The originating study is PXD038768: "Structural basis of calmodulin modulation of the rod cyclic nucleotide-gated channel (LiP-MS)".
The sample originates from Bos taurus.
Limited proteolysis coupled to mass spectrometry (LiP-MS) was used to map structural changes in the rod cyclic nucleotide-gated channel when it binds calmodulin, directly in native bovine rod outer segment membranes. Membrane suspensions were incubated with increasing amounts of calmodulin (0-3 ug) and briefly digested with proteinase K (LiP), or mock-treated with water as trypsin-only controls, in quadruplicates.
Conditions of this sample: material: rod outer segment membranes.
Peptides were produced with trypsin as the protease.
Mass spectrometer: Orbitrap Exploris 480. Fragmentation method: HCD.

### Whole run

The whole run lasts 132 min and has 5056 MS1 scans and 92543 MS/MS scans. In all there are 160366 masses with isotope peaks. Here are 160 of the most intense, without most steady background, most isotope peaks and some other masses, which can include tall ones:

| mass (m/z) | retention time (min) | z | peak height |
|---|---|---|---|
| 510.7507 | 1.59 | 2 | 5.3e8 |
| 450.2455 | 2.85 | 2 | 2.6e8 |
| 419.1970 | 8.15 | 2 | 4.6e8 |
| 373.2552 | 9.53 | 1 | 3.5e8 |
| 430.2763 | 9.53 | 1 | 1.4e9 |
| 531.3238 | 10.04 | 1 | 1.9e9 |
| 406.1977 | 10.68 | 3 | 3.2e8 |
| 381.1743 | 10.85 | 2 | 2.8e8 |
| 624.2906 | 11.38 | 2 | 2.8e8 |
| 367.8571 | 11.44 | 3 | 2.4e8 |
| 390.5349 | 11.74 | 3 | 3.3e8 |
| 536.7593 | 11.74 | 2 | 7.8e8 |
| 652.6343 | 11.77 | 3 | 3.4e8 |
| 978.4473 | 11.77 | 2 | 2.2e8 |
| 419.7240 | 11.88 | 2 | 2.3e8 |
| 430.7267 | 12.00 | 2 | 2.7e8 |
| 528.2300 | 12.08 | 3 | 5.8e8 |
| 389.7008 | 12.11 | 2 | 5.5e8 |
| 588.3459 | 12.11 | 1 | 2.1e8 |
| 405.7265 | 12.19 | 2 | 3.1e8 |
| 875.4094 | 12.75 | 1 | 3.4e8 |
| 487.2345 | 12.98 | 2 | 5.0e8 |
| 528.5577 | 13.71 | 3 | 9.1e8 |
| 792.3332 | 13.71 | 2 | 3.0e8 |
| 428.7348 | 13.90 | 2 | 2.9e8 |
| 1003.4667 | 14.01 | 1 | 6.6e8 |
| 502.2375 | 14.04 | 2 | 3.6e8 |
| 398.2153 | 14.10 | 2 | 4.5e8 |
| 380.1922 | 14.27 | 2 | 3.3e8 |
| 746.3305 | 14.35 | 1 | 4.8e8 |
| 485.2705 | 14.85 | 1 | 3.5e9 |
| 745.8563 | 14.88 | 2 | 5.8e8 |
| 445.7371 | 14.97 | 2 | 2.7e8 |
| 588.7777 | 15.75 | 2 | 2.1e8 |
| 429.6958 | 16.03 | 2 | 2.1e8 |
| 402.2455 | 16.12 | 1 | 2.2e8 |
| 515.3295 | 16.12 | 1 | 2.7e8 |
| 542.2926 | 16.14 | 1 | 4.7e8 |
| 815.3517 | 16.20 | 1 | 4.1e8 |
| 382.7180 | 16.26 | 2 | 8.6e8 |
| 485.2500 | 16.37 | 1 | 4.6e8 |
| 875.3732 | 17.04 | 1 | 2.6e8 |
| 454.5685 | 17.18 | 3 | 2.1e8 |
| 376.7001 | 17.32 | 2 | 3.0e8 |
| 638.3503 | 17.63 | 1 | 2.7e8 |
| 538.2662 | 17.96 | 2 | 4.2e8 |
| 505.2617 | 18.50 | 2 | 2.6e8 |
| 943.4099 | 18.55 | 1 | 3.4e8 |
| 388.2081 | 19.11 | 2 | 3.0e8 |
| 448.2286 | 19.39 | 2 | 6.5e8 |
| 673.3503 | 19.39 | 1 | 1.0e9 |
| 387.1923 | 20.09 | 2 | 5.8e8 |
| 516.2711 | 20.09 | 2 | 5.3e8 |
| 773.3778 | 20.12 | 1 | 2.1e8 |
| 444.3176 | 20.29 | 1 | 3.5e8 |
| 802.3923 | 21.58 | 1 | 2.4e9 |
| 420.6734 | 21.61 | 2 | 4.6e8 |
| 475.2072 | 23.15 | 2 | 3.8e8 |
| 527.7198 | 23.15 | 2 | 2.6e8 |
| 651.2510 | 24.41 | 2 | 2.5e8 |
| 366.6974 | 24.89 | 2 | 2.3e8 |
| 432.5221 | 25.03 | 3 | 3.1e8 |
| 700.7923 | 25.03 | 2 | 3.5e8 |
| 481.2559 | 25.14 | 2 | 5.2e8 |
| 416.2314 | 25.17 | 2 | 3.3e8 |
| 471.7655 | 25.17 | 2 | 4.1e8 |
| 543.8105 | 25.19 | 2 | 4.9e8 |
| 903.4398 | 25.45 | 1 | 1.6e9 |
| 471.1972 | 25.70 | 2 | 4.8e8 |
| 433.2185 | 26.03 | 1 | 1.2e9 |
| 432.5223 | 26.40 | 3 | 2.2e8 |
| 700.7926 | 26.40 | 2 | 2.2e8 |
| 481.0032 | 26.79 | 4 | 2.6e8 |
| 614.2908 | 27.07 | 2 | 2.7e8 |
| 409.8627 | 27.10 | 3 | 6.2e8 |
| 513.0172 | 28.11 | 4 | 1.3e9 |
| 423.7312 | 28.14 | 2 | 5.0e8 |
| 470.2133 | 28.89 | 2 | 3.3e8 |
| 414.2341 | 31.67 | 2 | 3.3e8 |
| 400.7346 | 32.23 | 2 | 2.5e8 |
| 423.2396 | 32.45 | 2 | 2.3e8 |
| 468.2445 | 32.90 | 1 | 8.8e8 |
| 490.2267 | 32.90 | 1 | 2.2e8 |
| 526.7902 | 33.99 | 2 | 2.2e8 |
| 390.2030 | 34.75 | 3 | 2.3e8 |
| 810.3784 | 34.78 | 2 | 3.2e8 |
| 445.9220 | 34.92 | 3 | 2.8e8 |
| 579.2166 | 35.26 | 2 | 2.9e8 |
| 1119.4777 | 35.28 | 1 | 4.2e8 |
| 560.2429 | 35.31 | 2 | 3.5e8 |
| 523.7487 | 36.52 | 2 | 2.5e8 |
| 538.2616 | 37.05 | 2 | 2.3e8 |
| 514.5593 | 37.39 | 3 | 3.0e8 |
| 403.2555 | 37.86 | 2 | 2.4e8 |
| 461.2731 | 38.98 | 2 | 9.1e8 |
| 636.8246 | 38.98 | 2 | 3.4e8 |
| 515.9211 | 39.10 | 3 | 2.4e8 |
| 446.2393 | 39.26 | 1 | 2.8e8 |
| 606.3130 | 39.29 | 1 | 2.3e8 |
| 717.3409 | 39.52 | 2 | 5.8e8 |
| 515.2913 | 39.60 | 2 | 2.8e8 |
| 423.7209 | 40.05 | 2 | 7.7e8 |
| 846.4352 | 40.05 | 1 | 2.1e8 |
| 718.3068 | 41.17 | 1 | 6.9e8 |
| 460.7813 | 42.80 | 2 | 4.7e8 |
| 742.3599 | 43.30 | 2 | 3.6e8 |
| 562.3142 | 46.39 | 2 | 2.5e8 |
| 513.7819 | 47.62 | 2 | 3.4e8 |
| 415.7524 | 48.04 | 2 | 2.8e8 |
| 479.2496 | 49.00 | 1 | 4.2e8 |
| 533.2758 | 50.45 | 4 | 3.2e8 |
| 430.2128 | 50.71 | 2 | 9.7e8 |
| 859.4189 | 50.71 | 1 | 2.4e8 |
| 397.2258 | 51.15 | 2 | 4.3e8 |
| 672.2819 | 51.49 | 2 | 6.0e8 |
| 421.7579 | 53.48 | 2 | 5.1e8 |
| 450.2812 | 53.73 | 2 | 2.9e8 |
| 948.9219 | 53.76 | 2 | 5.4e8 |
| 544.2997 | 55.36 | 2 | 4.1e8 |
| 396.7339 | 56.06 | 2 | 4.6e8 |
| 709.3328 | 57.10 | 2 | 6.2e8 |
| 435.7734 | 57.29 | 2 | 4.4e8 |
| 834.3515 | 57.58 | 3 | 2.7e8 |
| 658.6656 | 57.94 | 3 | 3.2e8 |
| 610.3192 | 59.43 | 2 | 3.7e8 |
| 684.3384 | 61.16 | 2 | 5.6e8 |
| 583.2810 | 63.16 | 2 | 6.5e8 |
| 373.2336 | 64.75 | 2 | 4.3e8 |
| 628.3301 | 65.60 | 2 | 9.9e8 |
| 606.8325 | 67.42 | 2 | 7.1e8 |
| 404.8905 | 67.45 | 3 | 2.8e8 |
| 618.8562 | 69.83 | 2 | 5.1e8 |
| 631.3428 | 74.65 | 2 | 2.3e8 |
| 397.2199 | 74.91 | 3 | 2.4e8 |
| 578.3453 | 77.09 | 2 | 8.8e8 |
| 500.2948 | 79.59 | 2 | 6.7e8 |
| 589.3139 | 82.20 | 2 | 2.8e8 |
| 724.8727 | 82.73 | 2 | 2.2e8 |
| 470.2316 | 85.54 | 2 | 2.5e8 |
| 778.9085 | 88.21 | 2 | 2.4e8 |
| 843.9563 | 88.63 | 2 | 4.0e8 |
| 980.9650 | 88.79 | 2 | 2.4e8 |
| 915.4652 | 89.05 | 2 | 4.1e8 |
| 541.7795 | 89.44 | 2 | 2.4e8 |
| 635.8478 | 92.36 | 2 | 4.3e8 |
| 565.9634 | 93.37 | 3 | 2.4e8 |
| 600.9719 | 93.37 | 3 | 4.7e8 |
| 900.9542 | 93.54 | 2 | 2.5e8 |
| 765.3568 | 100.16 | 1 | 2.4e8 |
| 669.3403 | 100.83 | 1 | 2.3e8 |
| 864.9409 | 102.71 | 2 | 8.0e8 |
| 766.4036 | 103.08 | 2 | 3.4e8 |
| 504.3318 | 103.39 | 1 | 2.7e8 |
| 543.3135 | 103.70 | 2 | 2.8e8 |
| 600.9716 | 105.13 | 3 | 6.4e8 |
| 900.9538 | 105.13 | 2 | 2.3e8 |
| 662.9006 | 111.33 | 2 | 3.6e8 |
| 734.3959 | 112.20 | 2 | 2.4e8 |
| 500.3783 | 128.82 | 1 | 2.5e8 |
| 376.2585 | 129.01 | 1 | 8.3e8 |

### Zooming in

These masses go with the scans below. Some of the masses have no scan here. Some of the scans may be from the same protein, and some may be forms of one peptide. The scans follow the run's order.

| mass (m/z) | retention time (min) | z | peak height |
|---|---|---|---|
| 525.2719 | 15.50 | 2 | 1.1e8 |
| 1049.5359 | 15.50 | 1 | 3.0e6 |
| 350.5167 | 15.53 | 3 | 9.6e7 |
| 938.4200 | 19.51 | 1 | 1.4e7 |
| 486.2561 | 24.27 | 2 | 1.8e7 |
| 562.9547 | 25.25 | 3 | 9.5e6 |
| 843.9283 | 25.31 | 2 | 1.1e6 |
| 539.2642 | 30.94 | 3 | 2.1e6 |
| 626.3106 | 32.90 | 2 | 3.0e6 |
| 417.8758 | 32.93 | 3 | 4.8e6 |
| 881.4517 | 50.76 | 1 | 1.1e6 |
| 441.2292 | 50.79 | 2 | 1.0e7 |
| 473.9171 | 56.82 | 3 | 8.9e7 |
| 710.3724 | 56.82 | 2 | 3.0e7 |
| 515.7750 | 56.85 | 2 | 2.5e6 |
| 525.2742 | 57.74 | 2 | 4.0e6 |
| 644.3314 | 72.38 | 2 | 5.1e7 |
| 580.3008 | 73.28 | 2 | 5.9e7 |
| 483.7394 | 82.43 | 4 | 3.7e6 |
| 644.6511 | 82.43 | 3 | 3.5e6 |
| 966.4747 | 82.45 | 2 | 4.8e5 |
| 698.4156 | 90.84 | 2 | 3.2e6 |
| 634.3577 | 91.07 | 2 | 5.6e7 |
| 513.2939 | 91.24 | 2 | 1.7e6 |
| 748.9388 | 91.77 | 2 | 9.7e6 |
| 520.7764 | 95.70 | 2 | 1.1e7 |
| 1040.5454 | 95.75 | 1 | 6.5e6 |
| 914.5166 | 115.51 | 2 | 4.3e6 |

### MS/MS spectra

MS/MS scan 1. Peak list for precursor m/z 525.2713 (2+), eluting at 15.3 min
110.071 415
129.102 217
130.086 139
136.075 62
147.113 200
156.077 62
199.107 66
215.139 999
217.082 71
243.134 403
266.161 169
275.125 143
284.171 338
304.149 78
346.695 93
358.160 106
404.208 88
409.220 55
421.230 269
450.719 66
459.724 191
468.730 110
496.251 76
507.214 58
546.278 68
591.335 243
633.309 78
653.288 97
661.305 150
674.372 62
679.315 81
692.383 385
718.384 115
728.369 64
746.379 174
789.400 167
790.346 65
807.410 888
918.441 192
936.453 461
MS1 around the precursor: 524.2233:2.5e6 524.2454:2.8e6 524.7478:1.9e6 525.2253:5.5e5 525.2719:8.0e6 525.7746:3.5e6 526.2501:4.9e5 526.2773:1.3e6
Peptide call: LEDTGLHHK (very strong)
From: Retinal-specific phospholipid-transporting ATPase ABCA4 (ABCA4, F1MWM0)
Peak annotations: {"imm(H)": 110.071, "y1-H2O": 129.102, "y1-NH3": 130.086, "y1": 147.113, "a2": 215.139, "DT internal": 217.082, "b2": 243.134, "y2-H2O": 266.161, "HH internal": 275.125, "y2": 284.171, "y6 2+": 346.695, "b3": 358.160, "y7 2+": 404.208, "TGLH internal": 409.220, "y3": 421.230, "y8-H2O 2+": 459.724, "y8 2+": 468.730, "y5": 591.335, "y6-H2O": 674.372, "y6": 692.383, "y7-H2O": 789.400, "y7": 807.410, "y8-H2O": 918.441, "y8": 936.453}

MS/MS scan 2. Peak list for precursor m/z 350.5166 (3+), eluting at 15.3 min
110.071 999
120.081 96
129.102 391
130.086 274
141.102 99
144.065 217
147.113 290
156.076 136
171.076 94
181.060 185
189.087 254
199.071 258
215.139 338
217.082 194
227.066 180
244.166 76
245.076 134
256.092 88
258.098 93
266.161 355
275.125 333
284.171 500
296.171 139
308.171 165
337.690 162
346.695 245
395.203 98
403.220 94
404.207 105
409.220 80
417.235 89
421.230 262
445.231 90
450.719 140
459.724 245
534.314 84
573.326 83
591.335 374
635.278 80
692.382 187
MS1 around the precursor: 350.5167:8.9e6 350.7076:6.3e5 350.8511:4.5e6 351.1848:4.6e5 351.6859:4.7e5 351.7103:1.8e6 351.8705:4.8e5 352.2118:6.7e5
The same neutral mass as scan 1, in a different charge state and at about the same time. Recurring here: that scan's y1, y2, y3, y5, y6, y6 2+ and y7 2+.
Peptide call: LEDTGLHHK (very strong)
From: Retinal-specific phospholipid-transporting ATPase ABCA4 (ABCA4, F1MWM0)
Peak annotations: {"imm(H)": 110.071, "y1-H2O": 129.102, "y1-NH3": 130.086, "y1": 147.113, "DT-CO internal": 189.087, "DT-H2O internal": 199.071, "a2": 215.139, "DT internal": 217.082, "ED-H2O internal": 227.066, "ED internal": 245.076, "y2-H2O": 266.161, "HH internal": 275.125, "y2": 284.171, "y5 2+": 296.171, "GLH internal": 308.171, "y6-H2O 2+": 337.690, "y6 2+": 346.695, "y7-H2O 2+": 395.203, "y3-H2O": 403.220, "y7 2+": 404.207, "TGLH internal": 409.220, "y3": 421.230, "GLHH internal": 445.231, "y8-H2O 2+": 459.724, "y4": 534.314, "y5": 591.335, "y6": 692.382}

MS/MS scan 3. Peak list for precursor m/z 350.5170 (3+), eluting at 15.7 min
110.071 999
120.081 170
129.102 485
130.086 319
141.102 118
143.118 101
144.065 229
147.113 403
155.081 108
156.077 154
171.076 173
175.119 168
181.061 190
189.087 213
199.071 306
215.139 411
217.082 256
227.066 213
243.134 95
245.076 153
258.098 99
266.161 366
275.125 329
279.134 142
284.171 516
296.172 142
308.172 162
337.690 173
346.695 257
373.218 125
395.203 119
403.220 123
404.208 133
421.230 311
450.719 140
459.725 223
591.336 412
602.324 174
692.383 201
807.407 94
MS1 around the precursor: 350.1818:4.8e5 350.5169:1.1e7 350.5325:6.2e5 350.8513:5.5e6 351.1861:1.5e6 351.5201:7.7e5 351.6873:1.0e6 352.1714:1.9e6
Same neutral mass as scan 1, in a different charge state and at about the same time. The peaks in common include scan 1's y1, y2, y3, y5, y6, y6 2+, y7 and y7 2+.
Peptide call: LEDTGLHHK (very strong)
From: Retinal-specific phospholipid-transporting ATPase ABCA4 (ABCA4, F1MWM0)
Peak annotations: {"imm(H)": 110.071, "y1-H2O": 129.102, "y1-NH3": 130.086, "y1": 147.113, "DT-CO internal": 189.087, "DT-H2O internal": 199.071, "a2": 215.139, "DT internal": 217.082, "ED-H2O internal": 227.066, "b2": 243.134, "ED internal": 245.076, "y2-H2O": 266.161, "HH internal": 275.125, "y2": 284.171, "y5 2+": 296.172, "GLH internal": 308.172, "y6-H2O 2+": 337.690, "y6 2+": 346.695, "y7-H2O 2+": 395.203, "y3-H2O": 403.220, "y7 2+": 404.208, "y3": 421.230, "y8-H2O 2+": 459.725, "y5": 591.336, "y6": 692.383, "y7": 807.407}

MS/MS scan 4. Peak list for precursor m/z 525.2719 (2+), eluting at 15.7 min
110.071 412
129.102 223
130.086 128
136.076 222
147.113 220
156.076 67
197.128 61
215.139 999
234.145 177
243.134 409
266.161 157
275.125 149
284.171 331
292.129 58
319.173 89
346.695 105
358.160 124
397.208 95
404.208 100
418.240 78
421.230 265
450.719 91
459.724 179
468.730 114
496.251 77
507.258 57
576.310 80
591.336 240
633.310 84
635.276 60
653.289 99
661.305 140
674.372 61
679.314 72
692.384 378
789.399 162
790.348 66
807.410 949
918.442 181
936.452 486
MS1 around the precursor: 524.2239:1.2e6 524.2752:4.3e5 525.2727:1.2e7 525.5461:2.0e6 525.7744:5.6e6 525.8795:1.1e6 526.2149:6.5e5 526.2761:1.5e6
The same neutral mass as scan 3, in a different charge state and at about the same time. Shared peaks include scan 3's y1, y2, y3, y5, y6, y6 2+, y7 and y7 2+.
Peptide call: LEDTGLHHK (very strong)
From: Retinal-specific phospholipid-transporting ATPase ABCA4 (ABCA4, F1MWM0)
Peak annotations: {"imm(H)": 110.071, "y1-H2O": 129.102, "y1-NH3": 130.086, "y1": 147.113, "a2": 215.139, "b2": 243.134, "y2-H2O": 266.161, "HH internal": 275.125, "y2": 284.171, "y6 2+": 346.695, "b3": 358.160, "y7 2+": 404.208, "y3": 421.230, "y8-H2O 2+": 459.724, "y8 2+": 468.730, "y5": 591.336, "y6-H2O": 674.372, "y6": 692.384, "y7-H2O": 789.399, "y7": 807.410, "y8-H2O": 918.442, "y8": 936.452}

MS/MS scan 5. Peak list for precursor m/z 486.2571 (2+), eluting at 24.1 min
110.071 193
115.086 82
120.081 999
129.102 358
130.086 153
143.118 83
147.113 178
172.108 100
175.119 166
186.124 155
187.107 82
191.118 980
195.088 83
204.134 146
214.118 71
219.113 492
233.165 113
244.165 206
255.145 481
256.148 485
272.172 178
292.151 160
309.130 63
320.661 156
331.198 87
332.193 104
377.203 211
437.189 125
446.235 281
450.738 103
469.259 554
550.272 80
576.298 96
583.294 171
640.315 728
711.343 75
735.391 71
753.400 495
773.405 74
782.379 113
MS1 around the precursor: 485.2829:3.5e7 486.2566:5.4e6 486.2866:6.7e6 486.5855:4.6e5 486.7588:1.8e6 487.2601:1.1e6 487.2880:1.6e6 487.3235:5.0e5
Peptide call: AFLGHNGAGK (very strong)
From: Retinal-specific phospholipid-transporting ATPase ABCA4 (ABCA4, F1MWM0)
Peak annotations: {"imm(H)": 110.071, "imm(F)": 120.081, "y1-H2O": 129.102, "y1-NH3": 130.086, "y1": 147.113, "y2-H2O": 186.124, "y2-NH3": 187.107, "a2": 191.118, "GH internal": 195.088, "y2": 204.134, "b2": 219.113, "y6 2+": 292.151, "GHN internal": 309.130, "b6 2+": 320.661, "b3": 332.193, "y8 2+": 377.203, "y5": 446.235, "y9 2+": 450.738, "y6": 583.294, "b6": 640.315, "y8": 753.400}

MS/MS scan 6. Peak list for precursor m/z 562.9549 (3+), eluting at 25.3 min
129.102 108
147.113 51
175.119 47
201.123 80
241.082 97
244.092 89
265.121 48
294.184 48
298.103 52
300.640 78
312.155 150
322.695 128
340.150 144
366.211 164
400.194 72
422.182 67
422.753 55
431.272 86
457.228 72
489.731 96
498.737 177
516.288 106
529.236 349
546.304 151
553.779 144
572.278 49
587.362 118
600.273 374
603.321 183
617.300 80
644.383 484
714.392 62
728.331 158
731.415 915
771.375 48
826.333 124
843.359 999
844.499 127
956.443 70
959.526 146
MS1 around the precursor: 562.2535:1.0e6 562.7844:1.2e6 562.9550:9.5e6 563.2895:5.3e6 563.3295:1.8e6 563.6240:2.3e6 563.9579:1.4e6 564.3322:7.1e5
Peptide call: RNEEAQDLSGGVQRK (very strong)
From: Retinal-specific phospholipid-transporting ATPase ABCA4 (ABCA4, F1MWM0)
Peak annotations: {"y1-H2O": 129.102, "y1": 147.113, "LS internal": 201.123, "NE internal": 244.092, "b4 2+": 265.121, "y5 2+": 294.184, "b5 2+": 300.640, "y6 2+": 322.695, "y7 2+": 366.211, "b3": 400.194, "b7 2+": 422.182, "y8 2+": 422.753, "y3": 431.272, "b4": 529.236, "a5": 572.278, "y5": 587.362, "b5": 600.273, "y6": 644.383, "y7-NH3": 714.392, "b6": 728.331, "y7": 731.415, "b7-NH3": 826.333, "b7": 843.359, "y8": 844.499, "b8": 956.443, "y9": 959.526}

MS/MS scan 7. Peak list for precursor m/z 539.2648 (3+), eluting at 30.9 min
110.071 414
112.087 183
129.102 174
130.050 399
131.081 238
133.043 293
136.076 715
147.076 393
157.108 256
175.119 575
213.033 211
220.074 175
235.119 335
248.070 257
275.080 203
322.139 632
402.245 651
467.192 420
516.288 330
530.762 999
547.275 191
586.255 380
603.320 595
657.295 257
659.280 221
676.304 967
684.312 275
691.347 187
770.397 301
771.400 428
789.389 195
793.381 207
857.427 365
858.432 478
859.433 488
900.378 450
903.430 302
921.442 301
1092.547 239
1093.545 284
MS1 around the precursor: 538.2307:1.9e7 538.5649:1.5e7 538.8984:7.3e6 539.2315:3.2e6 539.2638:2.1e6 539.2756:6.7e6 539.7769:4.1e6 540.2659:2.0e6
Peptide call: (cam)-RNEEAQDLSGGVQR (weak) / RNEE(cam)AQDLSGGVQR (very weak) / RNE(cam)EAQDLSGGVQR (very weak)
From: Retinal-specific phospholipid-transporting ATPase ABCA4 (ABCA4, F1MWM0), if the peptide is right
Peak annotations under the best match: {"imm(R-NH3)": 112.087, "y1-H2O": 157.108, "y1": 175.119, "y3": 402.245, "y5": 516.288, "b4": 586.255, "y6": 603.320, "b5": 657.295, "b7": 900.378}

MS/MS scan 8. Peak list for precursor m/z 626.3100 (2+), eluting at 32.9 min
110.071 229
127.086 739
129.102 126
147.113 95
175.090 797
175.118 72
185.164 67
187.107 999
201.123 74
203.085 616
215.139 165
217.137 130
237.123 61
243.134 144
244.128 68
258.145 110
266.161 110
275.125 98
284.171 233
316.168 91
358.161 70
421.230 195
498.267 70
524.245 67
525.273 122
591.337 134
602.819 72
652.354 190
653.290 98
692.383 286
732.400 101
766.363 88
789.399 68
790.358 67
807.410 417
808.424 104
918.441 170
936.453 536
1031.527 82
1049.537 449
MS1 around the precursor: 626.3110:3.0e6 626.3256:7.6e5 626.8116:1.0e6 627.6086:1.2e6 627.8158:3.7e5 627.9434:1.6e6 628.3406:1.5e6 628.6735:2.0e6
Against scan 4, this peptide measures about 202.08 Da heavier. Recurring here: that scan's y1, y2, y3, y5, y6, y7 and y8.
Peptide call: AMLEDTGLHHK (very strong)
From: Retinal-specific phospholipid-transporting ATPase ABCA4 (ABCA4, F1MWM0)
Peak annotations: {"imm(H)": 110.071, "y1-H2O": 129.102, "y1": 147.113, "a2": 175.090, "b2": 203.085, "LE-CO internal": 215.139, "LE internal": 243.134, "y2-H2O": 266.161, "HH internal": 275.125, "y2": 284.171, "b3": 316.168, "LED internal": 358.161, "y3": 421.230, "y9 2+": 525.273, "y5": 591.337, "y6": 692.383, "y7-H2O": 789.399, "y7": 807.410, "y8-H2O": 918.441, "y8": 936.453, "y9-H2O": 1031.527, "y9": 1049.537}

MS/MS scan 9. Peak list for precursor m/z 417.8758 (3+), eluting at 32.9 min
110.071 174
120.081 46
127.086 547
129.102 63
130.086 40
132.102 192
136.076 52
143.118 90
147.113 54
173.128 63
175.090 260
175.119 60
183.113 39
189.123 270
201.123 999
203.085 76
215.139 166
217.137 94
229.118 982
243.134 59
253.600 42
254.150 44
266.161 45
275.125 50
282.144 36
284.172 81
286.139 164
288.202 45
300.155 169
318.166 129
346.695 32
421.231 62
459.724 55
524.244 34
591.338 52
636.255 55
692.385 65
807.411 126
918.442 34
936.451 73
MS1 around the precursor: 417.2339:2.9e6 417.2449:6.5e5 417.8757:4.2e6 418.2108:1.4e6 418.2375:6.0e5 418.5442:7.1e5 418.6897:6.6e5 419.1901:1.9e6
Same neutral mass as scan 8, in a different charge state and at about the same time. The peaks in common include that scan's b2, y1, y2, y3, y5, y6, y7 and y8.
Peptide call: AMLEDTGLHHK (very strong)
From: Retinal-specific phospholipid-transporting ATPase ABCA4 (ABCA4, F1MWM0)
Peak annotations: {"imm(H)": 110.071, "y1-H2O": 129.102, "y1-NH3": 130.086, "y1": 147.113, "a2": 175.090, "b2": 203.085, "y2-H2O": 266.161, "y2": 284.172, "y6 2+": 346.695, "y3": 421.231, "y8-H2O 2+": 459.724, "y5": 591.338, "y6": 692.385, "y7": 807.411, "y8-H2O": 918.442, "y8": 936.451}

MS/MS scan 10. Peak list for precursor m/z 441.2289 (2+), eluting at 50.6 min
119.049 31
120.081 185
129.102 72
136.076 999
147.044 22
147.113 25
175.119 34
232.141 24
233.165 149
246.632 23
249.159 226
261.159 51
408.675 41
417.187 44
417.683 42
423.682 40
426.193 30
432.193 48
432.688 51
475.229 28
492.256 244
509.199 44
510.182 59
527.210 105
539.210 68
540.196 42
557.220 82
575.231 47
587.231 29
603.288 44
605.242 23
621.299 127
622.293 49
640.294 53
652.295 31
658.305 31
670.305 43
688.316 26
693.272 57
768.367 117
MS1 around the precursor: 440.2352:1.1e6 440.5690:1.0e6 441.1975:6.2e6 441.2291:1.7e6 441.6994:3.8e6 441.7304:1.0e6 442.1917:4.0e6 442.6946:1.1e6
Peptide call: IFEPYGR (very strong)
From: Retinal-specific phospholipid-transporting ATPase ABCA4 (ABCA4, F1MWM0)
Peak annotations: {"imm(F)": 120.081, "imm(Y)": 136.076, "y1": 175.119, "y2": 232.141, "a2": 233.165, "y4 2+": 246.632, "b2": 261.159, "y4-NH3": 475.229, "y4": 492.256, "y5-H2O": 603.288, "y5": 621.299, "y6": 768.367}

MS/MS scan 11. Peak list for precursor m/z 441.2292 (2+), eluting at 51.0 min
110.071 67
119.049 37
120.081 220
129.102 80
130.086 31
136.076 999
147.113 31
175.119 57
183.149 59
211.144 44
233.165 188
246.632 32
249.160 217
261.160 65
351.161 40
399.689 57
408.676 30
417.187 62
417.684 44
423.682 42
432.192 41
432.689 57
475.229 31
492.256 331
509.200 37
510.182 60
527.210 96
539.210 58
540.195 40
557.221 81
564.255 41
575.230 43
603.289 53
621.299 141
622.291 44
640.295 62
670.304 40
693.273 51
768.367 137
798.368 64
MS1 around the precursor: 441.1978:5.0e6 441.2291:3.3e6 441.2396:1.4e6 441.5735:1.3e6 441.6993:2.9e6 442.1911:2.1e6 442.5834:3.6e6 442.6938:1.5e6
Same precursor as scan 10 and at about the same time. Recurring here: that scan's b2, y1, y4, y4 2+, y5 and y6.
Peptide call: IFEPYGR (strong)
From: Retinal-specific phospholipid-transporting ATPase ABCA4 (ABCA4, F1MWM0)
Peak annotations: {"imm(F)": 120.081, "imm(Y)": 136.076, "y1": 175.119, "a2": 233.165, "y4 2+": 246.632, "b2": 261.160, "y4-NH3": 475.229, "y4": 492.256, "y5-H2O": 603.289, "y5": 621.299, "y6": 768.367}

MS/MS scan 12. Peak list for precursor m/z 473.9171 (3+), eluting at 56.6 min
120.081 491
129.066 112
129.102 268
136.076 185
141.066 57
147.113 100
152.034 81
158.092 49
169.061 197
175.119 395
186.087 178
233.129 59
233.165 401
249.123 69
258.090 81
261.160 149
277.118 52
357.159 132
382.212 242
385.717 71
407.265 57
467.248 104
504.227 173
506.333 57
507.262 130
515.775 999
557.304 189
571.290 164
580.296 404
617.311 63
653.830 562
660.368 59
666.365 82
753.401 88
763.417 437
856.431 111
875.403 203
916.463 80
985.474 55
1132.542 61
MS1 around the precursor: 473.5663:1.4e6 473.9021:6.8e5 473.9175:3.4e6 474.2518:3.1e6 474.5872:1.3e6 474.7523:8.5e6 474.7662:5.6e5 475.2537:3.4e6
Relative to scan 11, this peptide measures about 538.29 Da heavier. Recurring here: that scan's b2 and y1. Moved by the same mass, divided by the ion's charge: scan 11's y4 2+ to 515.775 (y9 2+ here).
Peptide call: IFEPYGRPAVDR (very strong)
From: Retinal-specific phospholipid-transporting ATPase ABCA4 (ABCA4, F1MWM0)
Peak annotations: {"imm(F)": 120.081, "imm(Y)": 136.076, "y1-NH3": 158.092, "y1": 175.119, "a2": 233.165, "FE-CO internal": 249.123, "b2": 261.160, "FE internal": 277.118, "y7 2+": 385.717, "y8 2+": 467.248, "b9-H2O 2+": 507.262, "y9 2+": 515.775, "y5": 557.304, "y10-H2O 2+": 571.290, "y10 2+": 580.296, "y11 2+": 653.830, "y7-NH3": 753.401, "y8-NH3": 916.463}

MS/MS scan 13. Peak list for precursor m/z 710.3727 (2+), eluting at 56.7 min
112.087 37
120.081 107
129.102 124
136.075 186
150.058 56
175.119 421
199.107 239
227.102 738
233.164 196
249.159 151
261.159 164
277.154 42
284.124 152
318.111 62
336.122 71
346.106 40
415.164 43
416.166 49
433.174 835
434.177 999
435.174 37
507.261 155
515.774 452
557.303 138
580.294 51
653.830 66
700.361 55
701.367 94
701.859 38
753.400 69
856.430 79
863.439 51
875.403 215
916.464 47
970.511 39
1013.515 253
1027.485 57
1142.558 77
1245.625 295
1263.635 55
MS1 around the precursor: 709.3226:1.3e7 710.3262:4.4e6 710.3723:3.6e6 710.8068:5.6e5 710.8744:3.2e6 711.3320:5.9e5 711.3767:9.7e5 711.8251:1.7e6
Same neutral mass as scan 12, at another charge and at about the same time. Shared peaks include scan 12's b2, y1, y5, y9 2+, y10 2+ and y11 2+.
Peptide call: IFEPYGRPAVDR (strong)
From: Retinal-specific phospholipid-transporting ATPase ABCA4 (ABCA4, F1MWM0)
Peak annotations: {"imm(R-NH3)": 112.087, "imm(F)": 120.081, "imm(Y)": 136.075, "y1": 175.119, "EP-CO internal": 199.107, "EP internal": 227.102, "a2": 233.164, "b2": 261.159, "b9-H2O 2+": 507.261, "y9 2+": 515.774, "y5": 557.303, "y10 2+": 580.294, "y11 2+": 653.830, "parent-H2O 2+": 701.367, "parent-NH3 2+": 701.859, "y7-NH3": 753.400, "b7": 863.439, "y8-NH3": 916.464, "b9-H2O": 1013.515, "y10-NH3": 1142.558, "b11": 1245.625}

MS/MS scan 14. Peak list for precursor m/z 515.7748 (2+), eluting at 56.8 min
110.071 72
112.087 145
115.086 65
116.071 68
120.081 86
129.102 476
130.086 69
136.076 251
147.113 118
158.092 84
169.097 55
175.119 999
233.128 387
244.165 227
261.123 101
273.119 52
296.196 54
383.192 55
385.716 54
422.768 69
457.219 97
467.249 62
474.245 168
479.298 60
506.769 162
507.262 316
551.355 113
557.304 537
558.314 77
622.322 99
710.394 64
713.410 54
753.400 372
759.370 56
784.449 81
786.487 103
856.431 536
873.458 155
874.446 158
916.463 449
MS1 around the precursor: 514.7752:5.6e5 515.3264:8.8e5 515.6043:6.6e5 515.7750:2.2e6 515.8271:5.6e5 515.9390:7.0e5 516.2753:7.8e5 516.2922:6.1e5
Compared with scan 12, the neutral mass is about 389.19 Da lighter. The peaks in common include that scan's y1, y5, y7 2+ and y8 2+.
Peptide call: PYGRPAVDR (very strong)
From: Retinal-specific phospholipid-transporting ATPase ABCA4 (ABCA4, F1MWM0)
Peak annotations: {"imm(R-NH3)": 112.087, "imm(Y)": 136.076, "y1-NH3": 158.092, "PA internal": 169.097, "y1": 175.119, "a2": 233.128, "b2": 261.123, "y2-NH3": 273.119, "PAVD internal": 383.192, "y7 2+": 385.716, "b4-NH3": 457.219, "y8 2+": 467.249, "b4": 474.245, "parent-H2O 2+": 506.769, "parent-NH3 2+": 507.262, "y5": 557.304, "y6": 713.410, "y7-NH3": 753.400, "b8": 856.431, "y8-NH3": 916.463}

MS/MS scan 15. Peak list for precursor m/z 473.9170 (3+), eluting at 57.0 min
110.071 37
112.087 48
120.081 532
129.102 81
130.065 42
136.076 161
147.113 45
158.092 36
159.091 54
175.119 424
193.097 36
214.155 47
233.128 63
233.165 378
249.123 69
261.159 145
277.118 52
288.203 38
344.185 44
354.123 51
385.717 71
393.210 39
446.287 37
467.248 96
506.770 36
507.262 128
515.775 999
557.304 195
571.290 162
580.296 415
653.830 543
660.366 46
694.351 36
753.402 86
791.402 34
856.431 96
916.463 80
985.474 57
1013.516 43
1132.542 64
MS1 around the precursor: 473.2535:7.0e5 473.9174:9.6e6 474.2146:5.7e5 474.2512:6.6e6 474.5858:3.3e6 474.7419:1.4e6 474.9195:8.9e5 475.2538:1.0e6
Same precursor as scan 12 and at about the same time. Recurring here: scan 12's b2, y1, y5, y7 2+, y8 2+, y9 2+, y10 2+ and y11 2+.
Peptide call: IFEPYGRPAVDR (very strong)
From: Retinal-specific phospholipid-transporting ATPase ABCA4 (ABCA4, F1MWM0)
Peak annotations: {"imm(R-NH3)": 112.087, "imm(F)": 120.081, "imm(Y)": 136.076, "y1-NH3": 158.092, "y1": 175.119, "a2": 233.165, "FE-CO internal": 249.123, "b2": 261.159, "FE internal": 277.118, "y9 3+": 344.185, "y7 2+": 385.717, "y8 2+": 467.248, "y9-H2O 2+": 506.770, "b9-H2O 2+": 507.262, "y9 2+": 515.775, "y5": 557.304, "y10-H2O 2+": 571.290, "y10 2+": 580.296, "y11 2+": 653.830, "y7-NH3": 753.402, "y8-NH3": 916.463, "b9-H2O": 1013.516}

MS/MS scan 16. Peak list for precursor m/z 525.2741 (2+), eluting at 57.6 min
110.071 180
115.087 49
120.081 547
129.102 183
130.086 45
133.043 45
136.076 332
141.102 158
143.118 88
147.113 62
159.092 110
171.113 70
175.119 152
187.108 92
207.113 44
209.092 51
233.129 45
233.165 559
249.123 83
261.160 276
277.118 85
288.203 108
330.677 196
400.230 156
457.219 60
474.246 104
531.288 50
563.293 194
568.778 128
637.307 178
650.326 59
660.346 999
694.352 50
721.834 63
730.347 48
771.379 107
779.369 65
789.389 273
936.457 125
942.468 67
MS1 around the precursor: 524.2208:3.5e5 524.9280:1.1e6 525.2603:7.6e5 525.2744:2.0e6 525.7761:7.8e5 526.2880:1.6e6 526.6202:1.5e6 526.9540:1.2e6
Relative to scan 11, this peptide measures about 168.09 Da heavier. Shared peaks include that scan's b2. Shifted by that mass, divided by the ion's charge: scan 11's y4 to 660.346 (y6 here), y4 2+ to 330.677 (y6 2+ here), y5 to 789.389 (y7 here), y6 to 936.457 (y8 here).
Peptide call: IFEPYGRPA (very strong)
From: Retinal-specific phospholipid-transporting ATPase ABCA4 (ABCA4, F1MWM0)
Peak annotations: {"imm(F)": 120.081, "imm(Y)": 136.076, "y2": 187.108, "a2": 233.165, "FE-CO internal": 249.123, "b2": 261.160, "FE internal": 277.118, "y6 2+": 330.677, "y4": 400.230, "PYGR internal": 474.246, "y5": 563.293, "y6": 660.346, "y7-H2O": 771.379, "y7": 789.389, "y8": 936.457}

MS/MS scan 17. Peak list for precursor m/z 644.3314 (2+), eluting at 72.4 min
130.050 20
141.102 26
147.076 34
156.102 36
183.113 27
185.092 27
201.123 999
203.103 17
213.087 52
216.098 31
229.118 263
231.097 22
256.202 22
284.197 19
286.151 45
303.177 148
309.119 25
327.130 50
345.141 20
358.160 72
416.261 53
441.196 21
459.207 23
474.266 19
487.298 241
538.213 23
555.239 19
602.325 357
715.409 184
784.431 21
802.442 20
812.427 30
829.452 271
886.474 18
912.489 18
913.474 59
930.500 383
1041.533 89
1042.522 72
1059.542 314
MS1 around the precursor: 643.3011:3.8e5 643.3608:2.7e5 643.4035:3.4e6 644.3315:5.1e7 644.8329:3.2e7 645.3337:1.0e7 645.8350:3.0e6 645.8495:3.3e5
Peptide call: DIETNLDAIRQ (very strong)
From: Retinal-specific phospholipid-transporting ATPase ABCA4 (ABCA4, F1MWM0)
Peak annotations: {"y1-NH3": 130.050, "y1": 147.076, "a2": 201.123, "ET-CO internal": 203.103, "ET-H2O internal": 213.087, "TN internal": 216.098, "b2": 229.118, "ET internal": 231.097, "y2-NH3": 286.151, "y2": 303.177, "ETN-H2O internal": 327.130, "ETN internal": 345.141, "b3": 358.160, "y3": 416.261, "b4-H2O": 441.196, "b4": 459.207, "y4": 487.298, "b5-H2O": 555.239, "y5": 602.325, "y6": 715.409, "y7-NH3": 812.427, "y7": 829.452, "y8-H2O": 912.489, "y8-NH3": 913.474, "y8": 930.500, "y9-H2O": 1041.533, "y9-NH3": 1042.522, "y9": 1059.542}

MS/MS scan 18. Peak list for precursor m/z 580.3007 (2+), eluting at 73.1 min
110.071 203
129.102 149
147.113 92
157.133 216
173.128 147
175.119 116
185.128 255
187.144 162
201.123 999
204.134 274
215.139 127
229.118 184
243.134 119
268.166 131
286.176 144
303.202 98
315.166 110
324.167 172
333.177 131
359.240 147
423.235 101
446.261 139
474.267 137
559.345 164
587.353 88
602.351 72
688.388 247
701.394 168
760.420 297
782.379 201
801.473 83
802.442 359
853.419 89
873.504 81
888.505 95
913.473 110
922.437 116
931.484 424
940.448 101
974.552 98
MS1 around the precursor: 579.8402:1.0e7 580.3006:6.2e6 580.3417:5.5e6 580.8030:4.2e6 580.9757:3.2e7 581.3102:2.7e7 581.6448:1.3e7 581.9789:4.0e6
Against scan 17, this peptide measures about 128.06 Da lighter. Shared peaks include scan 17's b2. Shifted by that mass: that scan's y2 to 175.119 (y1 here), y4 to 359.240 (y3 here), y5 to 474.267 (y4 here), y6 to 587.353 (y5 here), y7 to 701.394 (y6 here).
Peptide call: DIETNLDAIR (very strong)
From: Retinal-specific phospholipid-transporting ATPase ABCA4 (ABCA4, F1MWM0)
Peak annotations: {"y1": 175.119, "a2": 201.123, "b2": 229.118, "y3": 359.240, "y4": 474.267, "y5": 587.353, "y6": 701.394, "y7": 802.442, "y8-H2O": 913.473, "y8": 931.484}
Looks chimeric with: VSHVSTGGGASLELLEGK (3+, m/z 580.98): y1 147.113, y2 204.134, b3 324.167, y3 333.177, b4 423.235, y4 446.261, y5 559.345, y6 688.388, b9 782.379, y7 801.473, b10 853.419, y8 888.505, b11 940.448

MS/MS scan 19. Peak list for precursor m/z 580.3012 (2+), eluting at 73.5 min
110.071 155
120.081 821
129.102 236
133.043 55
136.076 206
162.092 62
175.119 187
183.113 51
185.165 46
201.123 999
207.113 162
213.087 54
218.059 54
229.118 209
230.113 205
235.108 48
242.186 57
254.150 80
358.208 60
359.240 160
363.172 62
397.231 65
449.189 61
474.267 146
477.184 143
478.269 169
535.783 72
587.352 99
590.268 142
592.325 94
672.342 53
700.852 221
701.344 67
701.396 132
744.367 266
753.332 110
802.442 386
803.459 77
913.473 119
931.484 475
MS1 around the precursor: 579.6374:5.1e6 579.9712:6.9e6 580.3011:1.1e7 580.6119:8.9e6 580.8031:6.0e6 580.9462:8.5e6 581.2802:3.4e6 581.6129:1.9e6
The same precursor as scan 18 and at about the same time. Shared peaks include that scan's b2, y1, y3, y4, y5, y6, y7 and y8.
Peptide call: DIETNLDAIR (very strong)
From: Retinal-specific phospholipid-transporting ATPase ABCA4 (ABCA4, F1MWM0)
Peak annotations: {"y1": 175.119, "a2": 201.123, "b2": 229.118, "y3": 359.240, "y4": 474.267, "y5": 587.352, "y6": 701.396, "y7": 802.442, "y8-H2O": 913.473, "y8": 931.484}

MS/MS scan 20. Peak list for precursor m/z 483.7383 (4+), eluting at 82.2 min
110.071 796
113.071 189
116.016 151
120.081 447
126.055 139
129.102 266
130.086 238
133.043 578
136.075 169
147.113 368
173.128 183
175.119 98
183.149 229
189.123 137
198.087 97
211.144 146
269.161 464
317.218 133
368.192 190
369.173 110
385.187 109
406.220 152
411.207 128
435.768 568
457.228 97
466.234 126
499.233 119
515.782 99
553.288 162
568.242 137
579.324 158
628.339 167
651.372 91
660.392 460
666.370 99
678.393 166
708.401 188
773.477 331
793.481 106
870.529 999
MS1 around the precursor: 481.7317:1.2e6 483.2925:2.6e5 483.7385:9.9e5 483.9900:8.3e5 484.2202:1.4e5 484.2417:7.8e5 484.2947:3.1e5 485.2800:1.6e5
Peptide call: QSLGMC(cam)PQHNILFHHL (strong)
From: Retinal-specific phospholipid-transporting ATPase ABCA4 (ABCA4, F1MWM0)
Peak annotations: {"imm(H)": 110.071, "imm(F)": 120.081, "imm(C(cam))": 133.043, "y3 3+": 136.075, "b2-H2O": 198.087, "y2": 269.161, "b4-H2O": 368.192, "b4-NH3": 369.173, "y3": 406.220, "b5-H2O": 499.233, "y8 2+": 515.782, "y4": 553.288, "b10-H2O 2+": 568.242, "y10 2+": 628.339, "y5": 666.370}

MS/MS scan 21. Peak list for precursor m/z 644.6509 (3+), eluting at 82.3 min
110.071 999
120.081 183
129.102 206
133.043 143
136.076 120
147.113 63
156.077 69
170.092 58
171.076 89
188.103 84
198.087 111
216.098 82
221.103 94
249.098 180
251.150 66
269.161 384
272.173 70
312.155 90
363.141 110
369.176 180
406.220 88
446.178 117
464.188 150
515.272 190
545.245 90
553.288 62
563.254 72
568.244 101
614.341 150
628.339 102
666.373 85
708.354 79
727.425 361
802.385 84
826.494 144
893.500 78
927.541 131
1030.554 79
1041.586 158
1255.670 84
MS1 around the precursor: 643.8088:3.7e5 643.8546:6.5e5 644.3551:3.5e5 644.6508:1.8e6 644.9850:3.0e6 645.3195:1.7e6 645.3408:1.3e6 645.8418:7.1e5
The same neutral mass as scan 20, at another charge and at about the same time. Shared peaks include that scan's y2, y3, y4, y5 and y10 2+.
Peptide call: QSLGMC(cam)PQHNILFHHL (very strong)
From: Retinal-specific phospholipid-transporting ATPase ABCA4 (ABCA4, F1MWM0)
Peak annotations: {"imm(H)": 110.071, "imm(F)": 120.081, "imm(C(cam))": 133.043, "a2": 188.103, "b2-H2O": 198.087, "b2": 216.098, "y2-H2O": 251.150, "y2": 269.161, "b3-NH3": 312.155, "b4-NH3": 369.176, "y3": 406.220, "y4": 553.288, "b10-H2O 2+": 568.244, "y10 2+": 628.339, "y5": 666.373, "y11 2+": 708.354, "y13 2+": 802.385, "y7": 893.500, "y8": 1030.554, "y10": 1255.670}

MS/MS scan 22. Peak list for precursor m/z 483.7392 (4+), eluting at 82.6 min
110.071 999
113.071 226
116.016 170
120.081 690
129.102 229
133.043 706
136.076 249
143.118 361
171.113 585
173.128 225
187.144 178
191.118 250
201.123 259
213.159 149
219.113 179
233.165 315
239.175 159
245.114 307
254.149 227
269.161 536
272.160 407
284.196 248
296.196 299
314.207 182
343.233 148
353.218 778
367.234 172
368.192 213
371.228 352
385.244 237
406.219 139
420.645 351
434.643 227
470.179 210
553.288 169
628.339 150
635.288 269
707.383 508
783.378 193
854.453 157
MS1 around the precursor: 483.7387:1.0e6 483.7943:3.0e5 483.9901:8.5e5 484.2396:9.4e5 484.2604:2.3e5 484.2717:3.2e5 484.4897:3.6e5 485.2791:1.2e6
Same neutral mass as scan 21, in a different charge state and at about the same time. Recurring here: scan 21's y2, y3, y4 and y10 2+.
Peptide call: QSLGMC(cam)PQHNILFHHL (moderate)
From: Retinal-specific phospholipid-transporting ATPase ABCA4 (ABCA4, F1MWM0), if the peptide is right
Peak annotations: {"imm(H)": 110.071, "imm(F)": 120.081, "imm(C(cam))": 133.043, "y3 3+": 136.076, "y2": 269.161, "b4-H2O": 368.192, "y3": 406.219, "y4": 553.288, "y10 2+": 628.339}

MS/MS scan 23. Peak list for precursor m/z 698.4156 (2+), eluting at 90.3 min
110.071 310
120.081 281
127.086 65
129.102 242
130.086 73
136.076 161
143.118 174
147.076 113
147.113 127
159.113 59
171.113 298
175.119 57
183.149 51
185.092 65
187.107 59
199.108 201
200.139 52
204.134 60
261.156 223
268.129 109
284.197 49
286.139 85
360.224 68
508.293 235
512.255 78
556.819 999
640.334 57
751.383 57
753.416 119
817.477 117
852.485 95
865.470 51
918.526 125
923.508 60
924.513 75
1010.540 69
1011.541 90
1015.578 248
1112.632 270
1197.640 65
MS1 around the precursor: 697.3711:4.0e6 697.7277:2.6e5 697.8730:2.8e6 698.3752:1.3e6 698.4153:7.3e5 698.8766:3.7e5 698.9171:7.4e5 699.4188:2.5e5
Peptide call: GLLPPTSGTVLVGGK (very strong)
From: Retinal-specific phospholipid-transporting ATPase ABCA4 (ABCA4, F1MWM0)
Peak annotations: {"y1-H2O": 129.102, "y1-NH3": 130.086, "a2": 143.118, "y1": 147.113, "b2": 171.113, "y2-NH3": 187.107, "PT internal": 199.108, "y2": 204.134, "y3": 261.156, "PTS-H2O internal": 268.129, "b3": 284.197, "PTS internal": 286.139, "y4": 360.224, "y11 2+": 508.293, "y12 2+": 556.819, "y9": 817.477, "y10": 918.526, "y11": 1015.578, "y12": 1112.632}

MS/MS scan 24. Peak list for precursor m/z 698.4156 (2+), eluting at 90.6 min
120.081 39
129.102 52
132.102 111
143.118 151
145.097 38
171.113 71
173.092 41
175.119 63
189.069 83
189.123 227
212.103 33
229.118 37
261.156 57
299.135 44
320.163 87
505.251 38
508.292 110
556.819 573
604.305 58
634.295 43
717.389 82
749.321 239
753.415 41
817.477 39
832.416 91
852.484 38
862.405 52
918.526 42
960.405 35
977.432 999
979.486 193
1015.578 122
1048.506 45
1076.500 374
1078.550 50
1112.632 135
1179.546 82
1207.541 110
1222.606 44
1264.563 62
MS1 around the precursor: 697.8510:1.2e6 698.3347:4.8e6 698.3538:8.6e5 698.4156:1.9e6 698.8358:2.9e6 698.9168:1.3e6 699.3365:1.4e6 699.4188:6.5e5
Same precursor as scan 23 and at about the same time. Recurring here: scan 23's b2, y3, y9, y10, y11, y11 2+, y12 and y12 2+.
Peptide call: GLLPPTSGTVLVGGK (strong)
From: Retinal-specific phospholipid-transporting ATPase ABCA4 (ABCA4, F1MWM0)
Peak annotations: {"y1-H2O": 129.102, "a2": 143.118, "b2": 171.113, "y3": 261.156, "y11 2+": 508.292, "y12 2+": 556.819, "y9": 817.477, "y10": 918.526, "y11": 1015.578, "y12": 1112.632}

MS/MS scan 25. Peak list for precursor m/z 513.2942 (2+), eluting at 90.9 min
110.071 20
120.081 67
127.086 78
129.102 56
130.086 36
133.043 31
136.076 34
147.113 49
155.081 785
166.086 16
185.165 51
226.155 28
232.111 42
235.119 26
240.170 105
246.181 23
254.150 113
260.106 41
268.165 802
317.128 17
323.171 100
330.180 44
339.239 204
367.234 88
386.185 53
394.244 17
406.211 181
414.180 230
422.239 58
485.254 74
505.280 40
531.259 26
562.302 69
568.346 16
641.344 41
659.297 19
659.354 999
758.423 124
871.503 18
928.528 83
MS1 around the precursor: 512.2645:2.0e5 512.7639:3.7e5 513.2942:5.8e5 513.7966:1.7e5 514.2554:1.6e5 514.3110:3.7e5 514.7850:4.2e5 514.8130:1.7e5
Peptide call: PGLVPGVC(cam)VK (very strong)
From: Retinal-specific phospholipid-transporting ATPase ABCA4 (ABCA4, F1MWM0)
Peak annotations: {"a2": 127.086, "y1-H2O": 129.102, "y1-NH3": 130.086, "imm(C(cam))": 133.043, "y1": 147.113, "b2": 155.081, "VC(cam)-CO internal": 232.111, "a3": 240.170, "y2": 246.181, "VPG internal": 254.150, "VC(cam) internal": 260.106, "b3": 268.165, "GVC(cam) internal": 317.128, "y6 2+": 330.180, "a4": 339.239, "b4": 367.234, "y3": 406.211, "PGVC(cam) internal": 414.180, "y4": 505.280, "y5": 562.302, "y6": 659.354, "y7": 758.423, "y8": 871.503, "y9": 928.528}

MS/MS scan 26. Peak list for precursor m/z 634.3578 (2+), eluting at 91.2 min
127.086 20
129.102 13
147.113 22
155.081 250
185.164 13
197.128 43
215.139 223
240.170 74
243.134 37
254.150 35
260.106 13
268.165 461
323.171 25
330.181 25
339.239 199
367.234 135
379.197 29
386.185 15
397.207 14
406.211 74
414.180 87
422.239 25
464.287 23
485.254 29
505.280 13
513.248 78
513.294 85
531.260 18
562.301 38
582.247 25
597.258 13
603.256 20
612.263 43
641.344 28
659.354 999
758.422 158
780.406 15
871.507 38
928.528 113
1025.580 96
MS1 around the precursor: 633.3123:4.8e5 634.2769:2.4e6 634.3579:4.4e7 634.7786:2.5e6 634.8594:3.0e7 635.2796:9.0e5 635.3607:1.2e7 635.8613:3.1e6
Relative to scan 25, the neutral mass is about 242.13 Da heavier. Shared peaks include scan 25's y3, y4, y5, y6, y6 2+, y7, y8 and y9. Moved by the same mass: that scan's b2 to 397.207 (b4 here).
Peptide call: ELPGLVPGVC(cam)VK (very strong)
From: Retinal-specific phospholipid-transporting ATPase ABCA4 (ABCA4, F1MWM0)
Peak annotations: {"PG-CO internal": 127.086, "y1-H2O": 129.102, "y1": 147.113, "PG internal": 155.081, "VP internal": 197.128, "a2": 215.139, "b2": 243.134, "VPG internal": 254.150, "VC(cam) internal": 260.106, "LPG internal": 268.165, "y6 2+": 330.181, "PGLV internal": 367.234, "b4-H2O": 379.197, "b4": 397.207, "y3": 406.211, "PGVC(cam) internal": 414.180, "PGLVP internal": 464.287, "y4": 505.280, "PGVC(cam)V internal": 513.248, "y10 2+": 513.294, "y5": 562.301, "y6": 659.354, "y7": 758.422, "y8": 871.507, "y9": 928.528, "y10": 1025.580}

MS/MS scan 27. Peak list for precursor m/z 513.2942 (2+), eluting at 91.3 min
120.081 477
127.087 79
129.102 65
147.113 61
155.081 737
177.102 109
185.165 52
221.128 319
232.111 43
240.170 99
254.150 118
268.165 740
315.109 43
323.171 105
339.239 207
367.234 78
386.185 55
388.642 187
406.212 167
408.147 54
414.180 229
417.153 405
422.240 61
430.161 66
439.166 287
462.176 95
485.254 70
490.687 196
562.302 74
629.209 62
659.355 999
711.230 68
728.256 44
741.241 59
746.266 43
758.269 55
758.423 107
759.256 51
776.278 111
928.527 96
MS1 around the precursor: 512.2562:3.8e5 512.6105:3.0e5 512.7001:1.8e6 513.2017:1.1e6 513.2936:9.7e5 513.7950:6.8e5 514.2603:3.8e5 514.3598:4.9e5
Same precursor as scan 25 and at about the same time. Shared peaks include scan 25's b3, b4, y1, y3, y5, y6, y7 and y9.
Peptide call: PGLVPGVC(cam)VK (very strong)
From: Retinal-specific phospholipid-transporting ATPase ABCA4 (ABCA4, F1MWM0)
Peak annotations: {"a2": 127.087, "y1-H2O": 129.102, "y1": 147.113, "b2": 155.081, "a3": 240.170, "VPG internal": 254.150, "b3": 268.165, "a4": 339.239, "b4": 367.234, "y3": 406.212, "PGVC(cam) internal": 414.180, "y5": 562.302, "y6": 659.355, "y7": 758.423, "y9": 928.527}

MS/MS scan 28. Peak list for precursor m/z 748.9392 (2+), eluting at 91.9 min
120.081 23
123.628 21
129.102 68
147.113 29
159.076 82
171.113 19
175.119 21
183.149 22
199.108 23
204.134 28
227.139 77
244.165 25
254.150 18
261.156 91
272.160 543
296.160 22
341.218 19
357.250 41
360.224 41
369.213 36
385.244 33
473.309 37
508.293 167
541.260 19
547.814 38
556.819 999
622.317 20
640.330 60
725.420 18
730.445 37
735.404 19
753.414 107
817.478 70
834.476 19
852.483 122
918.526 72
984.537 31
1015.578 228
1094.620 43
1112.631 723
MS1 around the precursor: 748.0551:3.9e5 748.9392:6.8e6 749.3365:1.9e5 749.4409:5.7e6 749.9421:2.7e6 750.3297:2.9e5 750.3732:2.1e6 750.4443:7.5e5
Compared with scan 23, the neutral mass is about 101.05 Da heavier. The peaks in common include scan 23's y3, y4, y9, y10, y11, y11 2+, y12 and y12 2+. Shifted by that mass: scan 23's b2 to 272.160 (b3 here), b3 to 385.244 (b4 here).
Peptide call: TGLLPPTSGTVLVGGK (very strong)
From: Retinal-specific phospholipid-transporting ATPase ABCA4 (ABCA4, F1MWM0)
Peak annotations: {"y1-H2O": 129.102, "y1": 147.113, "b2": 159.076, "GL internal": 171.113, "PT internal": 199.108, "y2": 204.134, "a3": 244.165, "b3-H2O": 254.150, "y3": 261.156, "b3": 272.160, "PPT internal": 296.160, "a4": 357.250, "y4": 360.224, "b4": 385.244, "y5": 473.309, "y11 2+": 508.293, "PPTSGT internal": 541.260, "y12-H2O 2+": 547.814, "y12 2+": 556.819, "y8": 730.445, "y9": 817.478, "y10": 918.526, "y11": 1015.578, "y12-H2O": 1094.620, "y12": 1112.631}

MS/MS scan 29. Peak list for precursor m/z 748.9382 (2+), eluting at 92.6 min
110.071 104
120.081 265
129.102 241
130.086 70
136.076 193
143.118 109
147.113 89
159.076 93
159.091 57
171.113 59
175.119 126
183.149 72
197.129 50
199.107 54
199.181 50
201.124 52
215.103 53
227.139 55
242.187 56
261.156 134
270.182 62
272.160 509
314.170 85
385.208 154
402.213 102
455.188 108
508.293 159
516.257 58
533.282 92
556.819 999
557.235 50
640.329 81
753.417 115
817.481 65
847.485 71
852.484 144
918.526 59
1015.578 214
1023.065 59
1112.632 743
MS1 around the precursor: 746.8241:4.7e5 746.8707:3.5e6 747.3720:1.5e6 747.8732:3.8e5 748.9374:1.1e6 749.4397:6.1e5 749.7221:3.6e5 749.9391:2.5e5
Same precursor as scan 28. The peaks in common include scan 28's y1, y3, y9, y10, y11, y11 2+, y12 and y12 2+.
Peptide call: TGLLPPTSGTVLVGGK (very strong)
From: Retinal-specific phospholipid-transporting ATPase ABCA4 (ABCA4, F1MWM0)
Peak annotations: {"y1-H2O": 129.102, "y1-NH3": 130.086, "GL-CO internal": 143.118, "y1": 147.113, "b2": 159.076, "GL internal": 171.113, "PT internal": 199.107, "TV internal": 201.124, "y3": 261.156, "LVG internal": 270.182, "b3": 272.160, "y11 2+": 508.293, "y12 2+": 556.819, "y9": 817.481, "y10": 918.526, "y11": 1015.578, "y12": 1112.632}

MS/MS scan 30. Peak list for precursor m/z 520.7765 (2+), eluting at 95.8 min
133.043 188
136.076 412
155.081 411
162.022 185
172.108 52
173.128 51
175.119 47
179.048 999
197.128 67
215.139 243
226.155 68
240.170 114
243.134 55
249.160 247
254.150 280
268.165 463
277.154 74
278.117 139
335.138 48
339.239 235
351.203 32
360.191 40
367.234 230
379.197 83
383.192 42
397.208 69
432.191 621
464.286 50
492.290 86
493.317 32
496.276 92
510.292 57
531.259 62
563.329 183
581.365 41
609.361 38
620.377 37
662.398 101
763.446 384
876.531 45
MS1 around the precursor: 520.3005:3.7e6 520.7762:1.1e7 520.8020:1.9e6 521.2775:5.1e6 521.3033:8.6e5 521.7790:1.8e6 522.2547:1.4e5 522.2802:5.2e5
Against scan 26, this peptide measures about 227.16 Da lighter. Recurring here: scan 26's b2 and b4. Shifted by that mass: that scan's y3 to 179.048 (y1 here), y4 to 278.117 (y2 here), y5 to 335.138 (y3 here), y6 to 432.191 (y4 here), y7 to 531.259 (y5 here).
Peptide call: ELPGLVPGVC(cam) (very strong)
From: Retinal-specific phospholipid-transporting ATPase ABCA4 (ABCA4, F1MWM0)
Peak annotations: {"imm(C(cam))": 133.043, "PG internal": 155.081, "y1": 179.048, "VP internal": 197.128, "a2": 215.139, "b2": 243.134, "VPG internal": 254.150, "LPG internal": 268.165, "y2": 278.117, "y3": 335.138, "PGLV internal": 367.234, "b4-H2O": 379.197, "b4": 397.208, "y4": 432.191, "PGLVP internal": 464.286, "b5": 510.292, "y5": 531.259, "a6": 581.365, "b6": 609.361}

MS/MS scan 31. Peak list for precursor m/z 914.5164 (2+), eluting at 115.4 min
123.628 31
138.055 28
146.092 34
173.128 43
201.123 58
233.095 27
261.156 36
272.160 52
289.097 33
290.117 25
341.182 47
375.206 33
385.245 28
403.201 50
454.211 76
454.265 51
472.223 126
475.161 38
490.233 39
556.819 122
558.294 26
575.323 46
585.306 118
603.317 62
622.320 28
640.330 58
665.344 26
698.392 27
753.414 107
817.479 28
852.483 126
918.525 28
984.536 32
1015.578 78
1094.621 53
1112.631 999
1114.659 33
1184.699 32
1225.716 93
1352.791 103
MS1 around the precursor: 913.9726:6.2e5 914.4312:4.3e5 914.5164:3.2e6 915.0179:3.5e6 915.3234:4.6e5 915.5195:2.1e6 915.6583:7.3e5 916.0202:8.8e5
Against scan 28, this peptide measures about 331.15 Da heavier. The peaks in common include that scan's y3, y9, y10, y11, y12 and y12 2+. Moved by the same mass: scan 28's b2 to 490.233 (b5 here), b3 to 603.317 (b6 here).
Peptide call: SIMTGLLPPTSGTVLVGGK (strong)
From: Retinal-specific phospholipid-transporting ATPase ABCA4 (ABCA4, F1MWM0)
Peak annotations: {"a2": 173.128, "b2": 201.123, "MT internal": 233.095, "y3": 261.156, "TGL internal": 272.160, "MTG internal": 290.117, "TGLL internal": 385.245, "IMTG internal": 403.201, "b5-H2O": 472.223, "b5": 490.233, "y12 2+": 556.819, "a6": 575.323, "b6-H2O": 585.306, "b6": 603.317, "b7-H2O": 698.392, "y9": 817.479, "y10": 918.525, "y11": 1015.578, "y12-H2O": 1094.621, "y12": 1112.631, "y13": 1225.716}

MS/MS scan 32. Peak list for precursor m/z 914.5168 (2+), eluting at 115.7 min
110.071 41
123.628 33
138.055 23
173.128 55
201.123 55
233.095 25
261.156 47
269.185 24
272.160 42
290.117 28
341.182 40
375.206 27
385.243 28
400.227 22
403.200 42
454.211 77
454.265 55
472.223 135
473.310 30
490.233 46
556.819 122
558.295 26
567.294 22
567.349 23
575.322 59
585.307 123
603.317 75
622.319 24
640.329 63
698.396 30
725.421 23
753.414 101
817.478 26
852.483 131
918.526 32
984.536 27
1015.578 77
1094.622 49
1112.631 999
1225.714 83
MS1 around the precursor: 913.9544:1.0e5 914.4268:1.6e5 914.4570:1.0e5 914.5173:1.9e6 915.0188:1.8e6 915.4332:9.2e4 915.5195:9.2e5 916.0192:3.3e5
Same precursor as scan 31 and at about the same time. Shared peaks include scan 31's b6, y3, y9, y10, y11, y12, y12 2+ and y13.
Peptide call: SIMTGLLPPTSGTVLVGGK (very strong)
From: Retinal-specific phospholipid-transporting ATPase ABCA4 (ABCA4, F1MWM0)
Peak annotations: {"a2": 173.128, "b2": 201.123, "MT internal": 233.095, "y3": 261.156, "TGL internal": 272.160, "MTG internal": 290.117, "TGLL internal": 385.243, "IMTG internal": 403.200, "b5-H2O": 472.223, "y5": 473.310, "b5": 490.233, "y12 2+": 556.819, "a6": 575.322, "b6-H2O": 585.307, "b6": 603.317, "b7-H2O": 698.396, "y9": 817.478, "y10": 918.526, "y11": 1015.578, "y12-H2O": 1094.622, "y12": 1112.631, "y13": 1225.714}

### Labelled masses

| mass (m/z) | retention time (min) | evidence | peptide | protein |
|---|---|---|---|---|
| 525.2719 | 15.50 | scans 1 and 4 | LEDTGLHHK | ABCA4 |
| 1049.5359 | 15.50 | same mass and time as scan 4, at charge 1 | LEDTGLHHK | ABCA4 |
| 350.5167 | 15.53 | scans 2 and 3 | LEDTGLHHK | ABCA4 |
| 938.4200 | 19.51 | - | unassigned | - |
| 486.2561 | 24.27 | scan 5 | AFLGHNGAGK | ABCA4 |
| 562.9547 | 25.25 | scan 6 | RNEEAQDLSGGVQRK | ABCA4 |
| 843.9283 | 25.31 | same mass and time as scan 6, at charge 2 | RNEEAQDLSGGVQRK | ABCA4 |
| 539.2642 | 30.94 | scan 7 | (cam)-RNEEAQDLSGGVQR (only a guess) | ABCA4, if the peptide is right |
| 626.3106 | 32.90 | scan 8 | AMLEDTGLHHK | ABCA4 |
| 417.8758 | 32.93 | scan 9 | AMLEDTGLHHK | ABCA4 |
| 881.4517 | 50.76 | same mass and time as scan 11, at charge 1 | IFEPYGR | ABCA4 |
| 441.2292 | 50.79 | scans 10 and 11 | IFEPYGR | ABCA4 |
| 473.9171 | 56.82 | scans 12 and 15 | IFEPYGRPAVDR | ABCA4 |
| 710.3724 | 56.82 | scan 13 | IFEPYGRPAVDR | ABCA4 |
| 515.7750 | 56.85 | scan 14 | PYGRPAVDR | ABCA4 |
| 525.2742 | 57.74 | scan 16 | IFEPYGRPA | ABCA4 |
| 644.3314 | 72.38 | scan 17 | DIETNLDAIRQ | ABCA4 |
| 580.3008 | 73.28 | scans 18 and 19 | DIETNLDAIR | ABCA4 |
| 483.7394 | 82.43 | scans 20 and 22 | QSLGMC(cam)PQHNILFHHL | ABCA4 |
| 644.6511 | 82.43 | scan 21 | QSLGMC(cam)PQHNILFHHL | ABCA4 |
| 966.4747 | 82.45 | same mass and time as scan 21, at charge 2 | QSLGMC(cam)PQHNILFHHL | ABCA4 |
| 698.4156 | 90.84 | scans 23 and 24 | GLLPPTSGTVLVGGK | ABCA4 |
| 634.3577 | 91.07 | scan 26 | ELPGLVPGVC(cam)VK | ABCA4 |
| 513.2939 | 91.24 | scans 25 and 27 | PGLVPGVC(cam)VK | ABCA4 |
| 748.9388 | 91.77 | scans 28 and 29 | TGLLPPTSGTVLVGGK | ABCA4 |
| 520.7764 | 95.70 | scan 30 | ELPGLVPGVC(cam) | ABCA4 |
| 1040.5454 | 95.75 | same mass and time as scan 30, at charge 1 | ELPGLVPGVC(cam) | ABCA4 |
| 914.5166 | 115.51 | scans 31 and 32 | SIMTGLLPPTSGTVLVGGK | ABCA4 |

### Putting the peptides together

- Scans 1, 2, 3, 4, 5, 6, 8, 9, 10, 11, 12, 13, 14, 15, 16, 17, 18, 19, 20, 21, 23, 24, 25, 26, 27, 28, 29, 30, 31 and 32: 17 peptides of Retinal-specific phospholipid-transporting ATPase ABCA4 (ABCA4, F1MWM0). These scans cover residues 921-932, 937-948, 960-969, 974-1018 and 1044-1069 of its 2281 residues. Scans 7 and 22 may belong here too.